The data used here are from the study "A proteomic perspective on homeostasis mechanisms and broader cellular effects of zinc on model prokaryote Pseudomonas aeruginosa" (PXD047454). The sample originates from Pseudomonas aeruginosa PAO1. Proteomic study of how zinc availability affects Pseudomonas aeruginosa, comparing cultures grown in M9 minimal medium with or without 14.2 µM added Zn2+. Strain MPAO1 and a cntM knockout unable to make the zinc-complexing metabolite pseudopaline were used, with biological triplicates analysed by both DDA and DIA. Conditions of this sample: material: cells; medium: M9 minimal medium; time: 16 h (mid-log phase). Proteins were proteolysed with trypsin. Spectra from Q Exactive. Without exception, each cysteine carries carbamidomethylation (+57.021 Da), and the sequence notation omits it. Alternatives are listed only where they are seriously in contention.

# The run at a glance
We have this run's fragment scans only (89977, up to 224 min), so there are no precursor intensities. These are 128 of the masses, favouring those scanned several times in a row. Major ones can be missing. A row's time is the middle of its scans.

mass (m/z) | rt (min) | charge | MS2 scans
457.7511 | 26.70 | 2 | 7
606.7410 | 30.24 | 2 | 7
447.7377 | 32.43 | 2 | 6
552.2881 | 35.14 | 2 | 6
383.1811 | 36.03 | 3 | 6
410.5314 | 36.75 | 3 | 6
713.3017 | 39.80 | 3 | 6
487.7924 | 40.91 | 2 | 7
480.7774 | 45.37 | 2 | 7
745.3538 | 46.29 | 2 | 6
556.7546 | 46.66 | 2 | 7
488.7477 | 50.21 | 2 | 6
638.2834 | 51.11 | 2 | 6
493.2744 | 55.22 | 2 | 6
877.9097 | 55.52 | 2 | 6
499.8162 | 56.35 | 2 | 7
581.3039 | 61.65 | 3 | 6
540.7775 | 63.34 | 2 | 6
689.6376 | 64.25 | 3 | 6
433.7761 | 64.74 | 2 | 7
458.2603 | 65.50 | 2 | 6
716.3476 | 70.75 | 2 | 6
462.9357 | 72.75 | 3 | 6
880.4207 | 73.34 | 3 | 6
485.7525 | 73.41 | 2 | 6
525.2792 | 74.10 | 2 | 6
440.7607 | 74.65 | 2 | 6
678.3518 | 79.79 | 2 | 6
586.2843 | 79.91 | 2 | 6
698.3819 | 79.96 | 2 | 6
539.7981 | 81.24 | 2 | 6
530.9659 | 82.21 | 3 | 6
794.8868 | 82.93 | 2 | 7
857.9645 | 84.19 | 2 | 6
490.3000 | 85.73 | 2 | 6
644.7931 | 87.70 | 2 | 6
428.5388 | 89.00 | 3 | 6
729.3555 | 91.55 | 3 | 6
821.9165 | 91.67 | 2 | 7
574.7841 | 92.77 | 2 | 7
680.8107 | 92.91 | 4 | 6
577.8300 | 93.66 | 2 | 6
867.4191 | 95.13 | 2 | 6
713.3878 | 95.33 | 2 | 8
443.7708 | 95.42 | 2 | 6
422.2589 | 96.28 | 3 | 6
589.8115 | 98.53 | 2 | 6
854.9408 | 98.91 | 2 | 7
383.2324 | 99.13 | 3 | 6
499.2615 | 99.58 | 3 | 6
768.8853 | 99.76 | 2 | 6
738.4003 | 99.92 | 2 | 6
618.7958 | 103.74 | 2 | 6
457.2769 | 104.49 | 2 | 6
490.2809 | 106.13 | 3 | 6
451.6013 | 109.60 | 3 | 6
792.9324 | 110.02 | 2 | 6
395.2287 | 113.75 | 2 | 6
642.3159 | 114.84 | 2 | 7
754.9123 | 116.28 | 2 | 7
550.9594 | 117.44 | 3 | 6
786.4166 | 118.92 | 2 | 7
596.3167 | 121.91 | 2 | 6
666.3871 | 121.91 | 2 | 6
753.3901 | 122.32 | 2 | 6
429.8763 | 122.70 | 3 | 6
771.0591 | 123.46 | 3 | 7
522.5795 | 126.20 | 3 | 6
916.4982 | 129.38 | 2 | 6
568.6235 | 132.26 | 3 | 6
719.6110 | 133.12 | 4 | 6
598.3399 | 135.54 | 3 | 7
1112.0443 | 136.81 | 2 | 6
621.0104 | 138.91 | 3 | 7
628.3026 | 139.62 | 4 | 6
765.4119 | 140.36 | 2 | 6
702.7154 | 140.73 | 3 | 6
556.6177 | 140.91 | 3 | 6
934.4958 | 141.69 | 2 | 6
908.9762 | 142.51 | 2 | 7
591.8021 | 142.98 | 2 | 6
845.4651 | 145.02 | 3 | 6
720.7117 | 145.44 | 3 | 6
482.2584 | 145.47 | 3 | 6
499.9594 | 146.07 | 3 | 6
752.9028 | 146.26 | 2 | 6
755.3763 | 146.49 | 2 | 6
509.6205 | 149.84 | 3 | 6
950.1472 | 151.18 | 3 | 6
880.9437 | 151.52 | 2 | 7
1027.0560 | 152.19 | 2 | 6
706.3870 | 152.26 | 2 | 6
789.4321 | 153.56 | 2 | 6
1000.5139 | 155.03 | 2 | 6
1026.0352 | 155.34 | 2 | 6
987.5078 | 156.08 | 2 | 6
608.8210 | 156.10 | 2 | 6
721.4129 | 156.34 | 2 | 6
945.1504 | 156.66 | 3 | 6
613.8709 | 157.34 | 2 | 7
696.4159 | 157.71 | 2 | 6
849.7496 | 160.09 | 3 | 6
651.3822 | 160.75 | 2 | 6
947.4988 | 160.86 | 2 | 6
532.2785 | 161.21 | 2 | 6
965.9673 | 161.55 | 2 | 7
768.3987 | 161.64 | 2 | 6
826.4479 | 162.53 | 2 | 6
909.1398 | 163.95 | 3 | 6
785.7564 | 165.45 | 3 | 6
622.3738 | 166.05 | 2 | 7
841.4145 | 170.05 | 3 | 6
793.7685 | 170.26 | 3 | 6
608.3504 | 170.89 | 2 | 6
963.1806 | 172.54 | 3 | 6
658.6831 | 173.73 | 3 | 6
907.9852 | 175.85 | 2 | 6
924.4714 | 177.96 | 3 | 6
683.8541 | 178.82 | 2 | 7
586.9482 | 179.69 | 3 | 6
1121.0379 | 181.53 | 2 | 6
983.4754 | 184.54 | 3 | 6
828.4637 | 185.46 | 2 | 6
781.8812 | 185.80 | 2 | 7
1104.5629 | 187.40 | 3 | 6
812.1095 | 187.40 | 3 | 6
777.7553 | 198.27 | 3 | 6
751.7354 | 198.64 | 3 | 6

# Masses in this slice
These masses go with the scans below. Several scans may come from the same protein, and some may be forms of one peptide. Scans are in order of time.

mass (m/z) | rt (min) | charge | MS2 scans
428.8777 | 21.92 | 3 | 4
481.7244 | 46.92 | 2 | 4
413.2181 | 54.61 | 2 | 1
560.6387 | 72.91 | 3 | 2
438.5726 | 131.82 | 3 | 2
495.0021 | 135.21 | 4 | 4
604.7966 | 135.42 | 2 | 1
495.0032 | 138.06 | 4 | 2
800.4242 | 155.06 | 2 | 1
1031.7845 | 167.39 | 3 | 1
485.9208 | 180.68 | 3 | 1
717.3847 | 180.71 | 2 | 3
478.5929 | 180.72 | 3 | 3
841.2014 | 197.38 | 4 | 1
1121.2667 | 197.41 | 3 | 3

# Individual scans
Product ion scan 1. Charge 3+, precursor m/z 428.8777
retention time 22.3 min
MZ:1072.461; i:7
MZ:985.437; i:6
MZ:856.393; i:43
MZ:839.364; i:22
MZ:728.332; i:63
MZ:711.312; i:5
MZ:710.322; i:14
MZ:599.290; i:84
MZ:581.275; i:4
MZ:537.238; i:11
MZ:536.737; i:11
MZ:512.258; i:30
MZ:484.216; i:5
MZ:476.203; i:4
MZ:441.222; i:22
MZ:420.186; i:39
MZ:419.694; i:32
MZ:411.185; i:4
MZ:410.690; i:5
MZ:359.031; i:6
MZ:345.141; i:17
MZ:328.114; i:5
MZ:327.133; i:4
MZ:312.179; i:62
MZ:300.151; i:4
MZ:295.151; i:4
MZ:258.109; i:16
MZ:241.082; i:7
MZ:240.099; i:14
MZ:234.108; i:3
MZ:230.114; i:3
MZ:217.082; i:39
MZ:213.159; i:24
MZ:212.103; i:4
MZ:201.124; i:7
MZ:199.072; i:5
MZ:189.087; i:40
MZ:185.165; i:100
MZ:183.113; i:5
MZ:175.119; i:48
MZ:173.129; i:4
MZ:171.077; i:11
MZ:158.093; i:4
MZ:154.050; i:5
Leading candidate: VLSEQESAEHR
How sure: near certain
Fragment ions: 175.119 -> y1, 312.179 -> y2, 441.222 -> y3, 512.258 -> y4, 599.290 -> y5, 300.151 -> y5(2+), 728.332 -> y6, 856.393 -> y7, 985.437 -> y8, 1072.461 -> y9, 536.737 -> y9(2+), 213.159 -> b2, 158.093 -> y1-17, 295.151 -> y2-17, 581.275 -> y5-18, 710.322 -> y6-18, 711.312 -> y6-17, 839.364 -> y7-17, 419.694 -> y7-18(2+), 420.186 -> y7-17(2+), 484.216 -> y8-18(2+), 185.165 -> a2, 173.129 -> internal-LS-28, 183.113 -> internal-LS-18, 189.087 -> internal-SE-28, 199.072 -> internal-SE-18, 201.124 -> internal-LS, 217.082 -> internal-SE, 230.114 -> internal-EQ-28, 240.099 -> internal-EQ-18, 258.109 -> internal-EQ, 327.133 -> internal-SEQ-18, 345.141 -> internal-SEQ, 537.238 -> y9(2+) isotope

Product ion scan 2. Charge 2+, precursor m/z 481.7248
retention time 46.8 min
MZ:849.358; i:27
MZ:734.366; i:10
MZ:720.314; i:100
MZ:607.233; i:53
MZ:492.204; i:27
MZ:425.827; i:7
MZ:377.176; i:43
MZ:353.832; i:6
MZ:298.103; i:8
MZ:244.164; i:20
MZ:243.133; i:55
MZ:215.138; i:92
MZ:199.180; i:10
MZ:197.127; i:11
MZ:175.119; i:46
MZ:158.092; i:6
Leading candidate: LEIDDSDR
How sure: near certain
Fragment ions: 175.119 -> y1, 377.176 -> y3, 492.204 -> y4, 607.233 -> y5, 720.314 -> y6, 849.358 -> y7, 243.133 -> b2, 158.092 -> y1-17, 215.138 -> a2

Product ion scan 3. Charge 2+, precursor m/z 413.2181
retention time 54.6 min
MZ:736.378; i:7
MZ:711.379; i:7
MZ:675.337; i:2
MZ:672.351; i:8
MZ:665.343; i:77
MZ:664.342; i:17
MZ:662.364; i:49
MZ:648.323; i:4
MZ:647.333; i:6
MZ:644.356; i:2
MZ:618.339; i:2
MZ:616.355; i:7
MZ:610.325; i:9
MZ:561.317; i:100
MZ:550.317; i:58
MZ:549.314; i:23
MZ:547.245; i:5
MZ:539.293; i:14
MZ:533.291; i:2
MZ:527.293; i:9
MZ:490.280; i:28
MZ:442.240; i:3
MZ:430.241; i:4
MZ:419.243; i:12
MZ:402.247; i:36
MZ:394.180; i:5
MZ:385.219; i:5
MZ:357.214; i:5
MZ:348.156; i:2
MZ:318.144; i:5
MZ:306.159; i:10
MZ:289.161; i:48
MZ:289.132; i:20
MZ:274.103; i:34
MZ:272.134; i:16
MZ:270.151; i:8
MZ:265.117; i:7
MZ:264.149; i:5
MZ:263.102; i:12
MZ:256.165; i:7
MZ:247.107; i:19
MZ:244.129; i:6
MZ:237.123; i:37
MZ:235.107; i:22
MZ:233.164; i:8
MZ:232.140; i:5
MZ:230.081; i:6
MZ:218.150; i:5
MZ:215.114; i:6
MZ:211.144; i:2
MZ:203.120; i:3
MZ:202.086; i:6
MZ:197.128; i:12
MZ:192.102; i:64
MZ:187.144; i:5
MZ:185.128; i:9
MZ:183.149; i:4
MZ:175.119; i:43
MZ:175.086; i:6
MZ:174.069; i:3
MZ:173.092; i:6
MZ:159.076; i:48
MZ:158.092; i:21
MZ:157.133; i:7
Leading candidate: YTAAIMR
How sure: near certain
Fragment ions: 175.119 -> y1, 306.159 -> y2, 419.243 -> y3, 490.280 -> y4, 561.317 -> y5, 662.364 -> y6, 265.117 -> b2, 158.092 -> y1-17, 289.132 -> y2-17, 644.356 -> y6-18, 247.107 -> b2-18, 318.144 -> b3-18, 237.123 -> a2, 244.129 -> internal-TAA, 256.165 -> internal-AAI, 357.214 -> internal-TAAI
Likely also present: SADFIGGR (2+, m/z 411.71): 159.076 -> b2, 232.140 -> y2, 274.103 -> b3, 289.161 -> y3, 402.247 -> y4, 549.314 -> y5, 664.342 -> y6

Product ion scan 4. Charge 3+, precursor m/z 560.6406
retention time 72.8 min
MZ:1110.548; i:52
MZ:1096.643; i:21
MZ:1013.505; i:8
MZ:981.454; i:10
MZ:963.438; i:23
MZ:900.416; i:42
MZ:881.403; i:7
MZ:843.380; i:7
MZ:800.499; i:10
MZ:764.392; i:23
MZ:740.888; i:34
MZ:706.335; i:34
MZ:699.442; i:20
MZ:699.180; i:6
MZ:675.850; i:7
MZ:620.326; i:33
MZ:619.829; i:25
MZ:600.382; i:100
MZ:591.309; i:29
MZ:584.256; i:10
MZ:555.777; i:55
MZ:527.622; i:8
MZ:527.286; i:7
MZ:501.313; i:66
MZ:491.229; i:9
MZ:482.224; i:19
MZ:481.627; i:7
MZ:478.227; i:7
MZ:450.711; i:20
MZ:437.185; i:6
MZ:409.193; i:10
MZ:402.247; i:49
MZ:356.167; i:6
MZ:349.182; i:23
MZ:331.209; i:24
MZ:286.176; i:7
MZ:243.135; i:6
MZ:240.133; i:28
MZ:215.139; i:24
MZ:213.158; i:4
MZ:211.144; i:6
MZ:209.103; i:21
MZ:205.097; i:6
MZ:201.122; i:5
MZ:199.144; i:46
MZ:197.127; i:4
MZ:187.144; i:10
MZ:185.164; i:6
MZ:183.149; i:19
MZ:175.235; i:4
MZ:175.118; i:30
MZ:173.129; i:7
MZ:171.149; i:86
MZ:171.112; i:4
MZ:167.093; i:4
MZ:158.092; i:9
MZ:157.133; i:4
Leading candidate: FGNQHPAQTVVVAGVR
How sure: very likely
Fragment ions: 175.118 -> y1, 331.209 -> y3, 402.247 -> y4, 501.313 -> y5, 600.382 -> y6, 699.442 -> y7, 800.499 -> y8, 1096.643 -> y11, 205.097 -> b2, 584.256 -> b5, 981.454 -> b9, 491.229 -> b9(2+), 158.092 -> y1-17, 963.438 -> b9-18, 482.224 -> b9-18(2+), 437.185 -> internal-GNQH
Likely also present: VVLEKPIGHDLESSR (3+, m/z 560.31): 199.144 -> b2, 349.182 -> y3, 478.227 -> y4, 591.309 -> y5, 706.335 -> y6, 900.416 -> y8, 1013.505 -> y9, 1110.548 -> y10

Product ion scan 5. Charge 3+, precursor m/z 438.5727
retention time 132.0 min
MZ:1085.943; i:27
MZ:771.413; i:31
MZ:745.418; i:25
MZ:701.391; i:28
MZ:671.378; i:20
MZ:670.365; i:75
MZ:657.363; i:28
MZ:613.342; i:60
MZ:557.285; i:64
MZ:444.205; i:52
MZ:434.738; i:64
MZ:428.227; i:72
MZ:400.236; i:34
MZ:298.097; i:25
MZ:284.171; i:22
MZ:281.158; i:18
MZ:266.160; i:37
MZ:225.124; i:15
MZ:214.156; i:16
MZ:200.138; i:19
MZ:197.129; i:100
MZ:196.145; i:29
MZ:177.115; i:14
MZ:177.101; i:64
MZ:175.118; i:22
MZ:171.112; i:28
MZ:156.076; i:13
Leading candidate: QLGFPTLLCHK
How sure: near certain
Fragment ions: 284.171 -> y2, 444.205 -> y3, 557.285 -> y4, 670.365 -> y5, 771.413 -> y6, 434.738 -> y7(2+), 266.160 -> y2-18, 225.124 -> b2-17, 281.158 -> b3-18, 428.227 -> b4-18, 214.156 -> a2, 171.112 -> internal-LG, 298.097 -> internal-CH

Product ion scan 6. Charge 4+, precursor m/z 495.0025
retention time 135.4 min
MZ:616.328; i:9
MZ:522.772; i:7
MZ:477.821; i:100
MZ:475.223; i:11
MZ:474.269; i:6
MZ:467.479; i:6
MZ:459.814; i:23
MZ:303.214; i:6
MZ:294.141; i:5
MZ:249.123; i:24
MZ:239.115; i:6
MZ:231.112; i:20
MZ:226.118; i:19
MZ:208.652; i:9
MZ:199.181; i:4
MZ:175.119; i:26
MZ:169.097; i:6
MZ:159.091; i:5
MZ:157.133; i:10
Leading candidate: EFPQFPAVHTYEDLKR
How sure: very likely
Fragment ions: 175.119 -> y1, 303.214 -> y2, 208.652 -> y3(2+), 616.328 -> y10(2+), 249.123 -> a2

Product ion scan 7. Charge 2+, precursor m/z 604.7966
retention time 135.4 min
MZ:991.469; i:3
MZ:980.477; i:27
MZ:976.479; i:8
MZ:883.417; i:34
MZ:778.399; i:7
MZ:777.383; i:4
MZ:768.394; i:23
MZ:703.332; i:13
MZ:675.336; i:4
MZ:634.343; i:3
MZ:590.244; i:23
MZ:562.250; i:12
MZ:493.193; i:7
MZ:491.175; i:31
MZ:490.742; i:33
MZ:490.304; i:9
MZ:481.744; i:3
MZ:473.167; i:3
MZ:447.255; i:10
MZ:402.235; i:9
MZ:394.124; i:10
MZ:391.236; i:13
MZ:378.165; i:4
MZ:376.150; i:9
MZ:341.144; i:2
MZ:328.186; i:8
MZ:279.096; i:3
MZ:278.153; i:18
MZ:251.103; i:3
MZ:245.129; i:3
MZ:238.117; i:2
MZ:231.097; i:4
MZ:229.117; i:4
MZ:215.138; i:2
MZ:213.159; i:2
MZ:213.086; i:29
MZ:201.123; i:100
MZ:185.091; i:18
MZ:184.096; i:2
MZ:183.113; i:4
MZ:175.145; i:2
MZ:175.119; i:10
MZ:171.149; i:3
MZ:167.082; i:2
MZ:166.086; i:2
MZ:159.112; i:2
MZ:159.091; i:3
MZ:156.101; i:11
Leading candidate: DIPDYDVLMK
How sure: near certain
Fragment ions: 278.153 -> y2, 391.236 -> y3, 490.304 -> y4, 768.394 -> y6, 883.417 -> y7, 980.477 -> y8, 490.742 -> y8(2+), 229.117 -> b2, 201.123 -> a2, 185.091 -> internal-PD-28, 213.086 -> internal-PD, 213.159 -> internal-VL, 245.129 -> internal-LM, 251.103 -> internal-DY-28, 279.096 -> internal-DY, 328.186 -> internal-DVL, 376.150 -> internal-PDY, 378.165 -> internal-YDV, 394.124 -> internal-DYD, 491.175 -> internal-PDYD, 493.193 -> internal-DYDV, 590.244 -> internal-PDYDV, 703.332 -> internal-PDYDVL

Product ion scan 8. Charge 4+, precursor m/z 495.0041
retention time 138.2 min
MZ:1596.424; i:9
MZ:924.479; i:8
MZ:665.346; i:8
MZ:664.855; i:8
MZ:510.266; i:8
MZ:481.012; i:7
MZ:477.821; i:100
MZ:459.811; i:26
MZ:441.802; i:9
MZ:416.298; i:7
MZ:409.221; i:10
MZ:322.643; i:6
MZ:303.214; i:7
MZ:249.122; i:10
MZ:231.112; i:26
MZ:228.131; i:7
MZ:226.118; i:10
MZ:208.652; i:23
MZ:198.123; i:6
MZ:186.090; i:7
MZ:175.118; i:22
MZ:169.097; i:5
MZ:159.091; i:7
The same precursor as scan 6, but 3 min later. Shared peaks include that scan's y1, y2 and y3(2+).
Leading candidate: EFPQFPAVHTYEDLKR
How sure: very likely
Fragment ions: 175.118 -> y1, 303.214 -> y2, 416.298 -> y3, 208.652 -> y3(2+), 924.479 -> y7, 664.855 -> y11(2+), 249.122 -> a2, 409.221 -> internal-AVHT

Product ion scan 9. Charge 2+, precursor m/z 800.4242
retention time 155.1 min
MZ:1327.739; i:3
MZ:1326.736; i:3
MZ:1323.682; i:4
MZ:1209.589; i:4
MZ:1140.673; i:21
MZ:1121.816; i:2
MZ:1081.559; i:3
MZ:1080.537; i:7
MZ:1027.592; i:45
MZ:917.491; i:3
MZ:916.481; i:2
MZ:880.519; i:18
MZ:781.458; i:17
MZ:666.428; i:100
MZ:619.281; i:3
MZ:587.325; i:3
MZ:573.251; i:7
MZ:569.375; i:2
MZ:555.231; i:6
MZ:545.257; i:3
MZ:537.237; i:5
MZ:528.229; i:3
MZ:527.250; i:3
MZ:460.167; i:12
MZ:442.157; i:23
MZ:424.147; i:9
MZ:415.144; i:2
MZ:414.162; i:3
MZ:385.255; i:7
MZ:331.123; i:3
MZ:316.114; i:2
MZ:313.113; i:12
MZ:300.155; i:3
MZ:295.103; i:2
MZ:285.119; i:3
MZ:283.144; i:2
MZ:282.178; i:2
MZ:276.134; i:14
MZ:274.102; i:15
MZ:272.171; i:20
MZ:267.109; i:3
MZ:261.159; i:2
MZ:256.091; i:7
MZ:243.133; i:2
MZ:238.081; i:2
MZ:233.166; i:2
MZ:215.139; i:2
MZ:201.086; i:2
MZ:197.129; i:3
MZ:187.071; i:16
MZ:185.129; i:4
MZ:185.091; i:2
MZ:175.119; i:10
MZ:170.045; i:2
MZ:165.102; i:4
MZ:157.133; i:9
Leading candidate: EGSGEIFVDPALIPR
How sure: near certain
Fragment ions: 175.119 -> y1, 272.171 -> y2, 385.255 -> y3, 569.375 -> y5, 666.428 -> y6, 781.458 -> y7, 880.519 -> y8, 1027.592 -> y9, 1140.673 -> y10, 1326.736 -> y12, 187.071 -> b2, 274.102 -> b3, 331.123 -> b4, 460.167 -> b5, 573.251 -> b6, 256.091 -> b3-18, 313.113 -> b4-18, 442.157 -> b5-18, 545.257 -> a6, 157.133 -> internal-AL-28, 185.129 -> internal-AL, 215.139 -> internal-EI-28, 233.166 -> internal-IF-28, 243.133 -> internal-EI, 261.159 -> internal-IF, 300.155 -> internal-GEI, 1327.739 -> y12 isotope

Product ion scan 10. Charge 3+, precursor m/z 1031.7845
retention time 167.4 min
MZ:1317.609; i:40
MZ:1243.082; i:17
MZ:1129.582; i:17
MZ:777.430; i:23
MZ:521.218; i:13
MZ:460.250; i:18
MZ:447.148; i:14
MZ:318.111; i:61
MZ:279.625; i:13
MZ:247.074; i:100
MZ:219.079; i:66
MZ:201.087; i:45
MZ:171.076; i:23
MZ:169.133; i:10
Leading candidate: DMAEYDADSSVYTQSLGCWHGFIGQQK
How sure: toss-up
Fragment ions: 460.250 -> y4, 777.430 -> y7, 1317.609 -> y11, 247.074 -> b2, 318.111 -> b3, 447.148 -> b4, 219.079 -> a2, 201.087 -> internal-AE

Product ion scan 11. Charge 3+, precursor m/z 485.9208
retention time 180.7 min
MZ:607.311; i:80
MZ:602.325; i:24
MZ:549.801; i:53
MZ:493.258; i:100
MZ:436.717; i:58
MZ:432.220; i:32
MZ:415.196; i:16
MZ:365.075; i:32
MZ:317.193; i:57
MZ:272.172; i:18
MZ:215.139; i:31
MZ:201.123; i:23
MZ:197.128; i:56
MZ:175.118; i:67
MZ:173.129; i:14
Leading candidate: not identified

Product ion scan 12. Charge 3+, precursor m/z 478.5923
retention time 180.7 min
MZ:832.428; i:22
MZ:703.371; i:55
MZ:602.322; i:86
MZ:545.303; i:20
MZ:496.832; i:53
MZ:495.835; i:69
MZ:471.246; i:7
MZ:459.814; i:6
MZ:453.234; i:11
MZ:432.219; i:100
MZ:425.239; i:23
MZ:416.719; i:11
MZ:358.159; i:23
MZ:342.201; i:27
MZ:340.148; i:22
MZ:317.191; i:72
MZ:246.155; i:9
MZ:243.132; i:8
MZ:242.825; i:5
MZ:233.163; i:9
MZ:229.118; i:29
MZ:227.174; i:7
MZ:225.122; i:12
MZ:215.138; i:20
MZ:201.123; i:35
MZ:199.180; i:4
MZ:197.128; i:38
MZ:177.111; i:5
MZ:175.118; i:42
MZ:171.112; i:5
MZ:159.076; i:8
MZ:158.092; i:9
Leading candidate: ELDLLFTGLDAAR
How sure: near certain
Fragment ions: 175.118 -> y1, 246.155 -> y2, 317.191 -> y3, 432.219 -> y4, 545.303 -> y5, 602.322 -> y6, 703.371 -> y7, 243.132 -> b2, 358.159 -> b3, 471.246 -> b4, 158.092 -> y1-17, 832.428 -> y8-18, 416.719 -> y8-18(2+), 225.122 -> b2-18, 340.148 -> b3-18, 453.234 -> b4-18, 215.138 -> a2, 159.076 -> internal-TG, 171.112 -> internal-GL, 199.180 -> internal-LL-28, 201.123 -> internal-LD-28, 227.174 -> internal-LL, 229.118 -> internal-LD, 342.201 -> internal-LDL

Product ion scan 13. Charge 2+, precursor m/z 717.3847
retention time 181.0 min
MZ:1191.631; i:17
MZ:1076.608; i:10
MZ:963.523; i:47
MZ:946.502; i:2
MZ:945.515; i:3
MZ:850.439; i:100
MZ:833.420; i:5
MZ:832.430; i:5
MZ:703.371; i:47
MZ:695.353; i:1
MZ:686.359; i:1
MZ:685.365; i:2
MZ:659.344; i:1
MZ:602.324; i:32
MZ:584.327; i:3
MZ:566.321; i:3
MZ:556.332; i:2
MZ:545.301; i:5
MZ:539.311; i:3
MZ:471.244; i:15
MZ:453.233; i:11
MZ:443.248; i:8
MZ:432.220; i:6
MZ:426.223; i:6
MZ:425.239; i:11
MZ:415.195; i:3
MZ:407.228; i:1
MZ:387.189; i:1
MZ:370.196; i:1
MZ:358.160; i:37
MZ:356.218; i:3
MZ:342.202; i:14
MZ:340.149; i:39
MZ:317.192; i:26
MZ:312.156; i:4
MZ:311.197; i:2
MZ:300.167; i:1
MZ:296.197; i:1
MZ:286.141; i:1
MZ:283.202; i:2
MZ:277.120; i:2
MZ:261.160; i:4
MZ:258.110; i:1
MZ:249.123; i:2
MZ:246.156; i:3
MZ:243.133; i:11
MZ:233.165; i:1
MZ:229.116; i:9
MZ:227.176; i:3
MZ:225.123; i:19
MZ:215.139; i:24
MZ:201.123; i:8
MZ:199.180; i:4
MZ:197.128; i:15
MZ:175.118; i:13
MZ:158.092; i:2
Same neutral mass as scan 12, in a different charge state and at about the same time. Shared peaks include scan 12's b4, y1, y2, y3, y4, y5, y6 and y7.
Leading candidate: ELDLLFTGLDAAR
How sure: near certain
Fragment ions: 175.118 -> y1, 246.156 -> y2, 317.192 -> y3, 432.220 -> y4, 545.301 -> y5, 602.324 -> y6, 703.371 -> y7, 850.439 -> y8, 963.523 -> y9, 1076.608 -> y10, 1191.631 -> y11, 243.133 -> b2, 358.160 -> b3, 471.244 -> b4, 584.327 -> b5, 158.092 -> y1-17, 300.167 -> y3-17, 415.195 -> y4-17, 685.365 -> y7-18, 833.420 -> y8-17, 945.515 -> y9-18, 946.502 -> y9-17, 225.123 -> b2-18, 340.149 -> b3-18, 453.233 -> b4-18, 566.321 -> b5-18, 215.139 -> a2, 443.248 -> a4, 556.332 -> a5, 199.180 -> internal-LL-28, 201.123 -> internal-LD-28, 227.176 -> internal-LL, 229.116 -> internal-LD, 233.165 -> internal-LF-28, 249.123 -> internal-FT, 258.110 -> internal-DAA, 261.160 -> internal-LF, 286.141 -> internal-GLD, 342.202 -> internal-LDL, 387.189 -> internal-TGLD

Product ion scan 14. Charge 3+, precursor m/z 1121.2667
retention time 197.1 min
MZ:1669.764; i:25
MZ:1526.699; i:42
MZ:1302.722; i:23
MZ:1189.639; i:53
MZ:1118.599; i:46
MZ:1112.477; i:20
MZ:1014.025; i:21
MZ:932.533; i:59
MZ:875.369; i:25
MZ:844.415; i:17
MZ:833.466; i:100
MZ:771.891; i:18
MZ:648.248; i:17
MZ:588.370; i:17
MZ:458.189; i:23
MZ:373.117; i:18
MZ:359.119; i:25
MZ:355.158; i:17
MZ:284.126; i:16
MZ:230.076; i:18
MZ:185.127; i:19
Leading candidate: ALYPDAAILVHPESPESVVALADAVGSTSQLIK
How sure: toss-up
Fragment ions: 588.370 -> y5, 833.466 -> y8, 932.533 -> y9, 1118.599 -> y11, 1189.639 -> y12, 1302.722 -> y13, 185.127 -> b2, 355.158 -> internal-PDAA

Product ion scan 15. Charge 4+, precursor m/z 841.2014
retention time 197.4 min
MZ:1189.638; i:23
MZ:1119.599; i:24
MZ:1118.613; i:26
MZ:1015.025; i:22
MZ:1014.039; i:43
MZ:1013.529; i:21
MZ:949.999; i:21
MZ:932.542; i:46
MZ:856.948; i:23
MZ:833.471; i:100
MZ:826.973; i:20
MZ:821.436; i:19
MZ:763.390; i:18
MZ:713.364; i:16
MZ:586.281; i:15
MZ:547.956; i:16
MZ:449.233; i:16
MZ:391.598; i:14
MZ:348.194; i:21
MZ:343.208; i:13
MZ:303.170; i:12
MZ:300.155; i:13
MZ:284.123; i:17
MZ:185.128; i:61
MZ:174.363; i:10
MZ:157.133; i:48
Leading candidate: ALYPDAAILVHPESPESVVALADAVGSTSQLIK
How sure: toss-up
Fragment ions: 833.471 -> y8, 932.542 -> y9, 1118.613 -> y11, 1189.638 -> y12, 185.128 -> b2, 348.194 -> b3, 157.133 -> a2, 284.123 -> internal-PDA, 300.155 -> internal-LAD

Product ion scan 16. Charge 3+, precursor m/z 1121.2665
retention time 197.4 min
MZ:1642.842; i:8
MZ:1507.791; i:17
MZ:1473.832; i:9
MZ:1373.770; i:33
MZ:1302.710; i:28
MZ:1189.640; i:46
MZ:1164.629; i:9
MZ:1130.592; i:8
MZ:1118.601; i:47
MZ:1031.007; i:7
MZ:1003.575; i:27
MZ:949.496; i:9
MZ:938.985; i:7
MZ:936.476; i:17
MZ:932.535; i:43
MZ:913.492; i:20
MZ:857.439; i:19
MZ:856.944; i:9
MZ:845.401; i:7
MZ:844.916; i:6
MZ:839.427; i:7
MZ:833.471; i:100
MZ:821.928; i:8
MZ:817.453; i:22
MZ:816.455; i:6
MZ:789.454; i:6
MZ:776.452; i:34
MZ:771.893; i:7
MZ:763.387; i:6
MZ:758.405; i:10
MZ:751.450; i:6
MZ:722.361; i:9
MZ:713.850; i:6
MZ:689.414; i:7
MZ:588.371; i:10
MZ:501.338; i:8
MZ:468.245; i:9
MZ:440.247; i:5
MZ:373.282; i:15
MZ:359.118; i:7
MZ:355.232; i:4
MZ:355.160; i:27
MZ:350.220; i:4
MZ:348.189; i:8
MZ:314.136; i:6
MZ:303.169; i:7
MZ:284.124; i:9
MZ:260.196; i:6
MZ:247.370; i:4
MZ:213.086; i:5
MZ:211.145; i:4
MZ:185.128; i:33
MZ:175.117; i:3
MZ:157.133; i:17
Leading candidate: ALYPDAAILVHPESPESVVALADAVGSTSQLIK
How sure: near certain
Fragment ions: 260.196 -> y2, 373.282 -> y3, 501.338 -> y4, 588.371 -> y5, 689.414 -> y6, 776.452 -> y7, 833.471 -> y8, 932.535 -> y9, 1003.575 -> y10, 1118.601 -> y11, 1189.640 -> y12, 1302.710 -> y13, 1373.770 -> y14, 1507.791 -> y30(2+), 185.128 -> b2, 348.189 -> b3, 1164.629 -> b11, 816.455 -> y8-17, 936.476 -> b18-18(2+), 157.133 -> a2, 213.086 -> internal-PD, 284.124 -> internal-PDA, 314.136 -> internal-PES, 350.220 -> internal-LVH, 355.160 -> internal-PDAA, 355.232 -> internal-QLI, 468.245 -> internal-PDAAI

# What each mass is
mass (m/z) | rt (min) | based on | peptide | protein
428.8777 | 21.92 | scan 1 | VLSEQESAEHR | nadA
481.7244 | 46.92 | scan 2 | LEIDDSDR | thrH
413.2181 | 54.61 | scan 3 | YTAAIMR | PA2634
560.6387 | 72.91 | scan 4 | FGNQHPAQTVVVAGVR | nadA
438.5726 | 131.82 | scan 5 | QLGFPTLLCHK | thrH
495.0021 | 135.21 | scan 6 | EFPQFPAVHTYEDLKR | thrH
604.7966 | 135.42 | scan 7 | DIPDYDVLMK | thrH
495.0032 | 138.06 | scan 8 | EFPQFPAVHTYEDLKR | thrH
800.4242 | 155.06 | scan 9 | EGSGEIFVDPALIPR | nadA
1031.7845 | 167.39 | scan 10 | DMAEYDADSSVYTQSLGCWHGFIGQQK (uncertain) | PA2634, if the peptide is right
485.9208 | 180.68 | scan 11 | unassigned | -
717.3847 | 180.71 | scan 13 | ELDLLFTGLDAAR | PA2634
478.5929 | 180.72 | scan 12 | ELDLLFTGLDAAR | PA2634
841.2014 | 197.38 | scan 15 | ALYPDAAILVHPESPESVVALADAVGSTSQLIK (uncertain) | nadA, if the peptide is right
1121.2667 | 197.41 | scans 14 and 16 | ALYPDAAILVHPESPESVVALADAVGSTSQLIK | nadA

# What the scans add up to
- Scans 1, 4, 9 and 16: 4 peptides of Quinolinate synthase (nadA, Q9I4W9). These scans cover residues 21-31, 75-90, 217-249 and 315-329 of its 352 residues. Scans 14 and 15 may belong here too.
- Scans 2, 5, 6, 7 and 8: 4 peptides of Phosphoserine phosphatase ThrH (thrH, Q9I2Y2). These scans cover residues 35-44, 103-121 and 178-193 of its 205 residues.
- Scans 3, 12 and 13: 2 peptides of Isocitrate lyase (PA2634, Q9I0K4). These scans cover residues 48-54 and 144-156 of its 531 residues. Scan 10 may belong here too.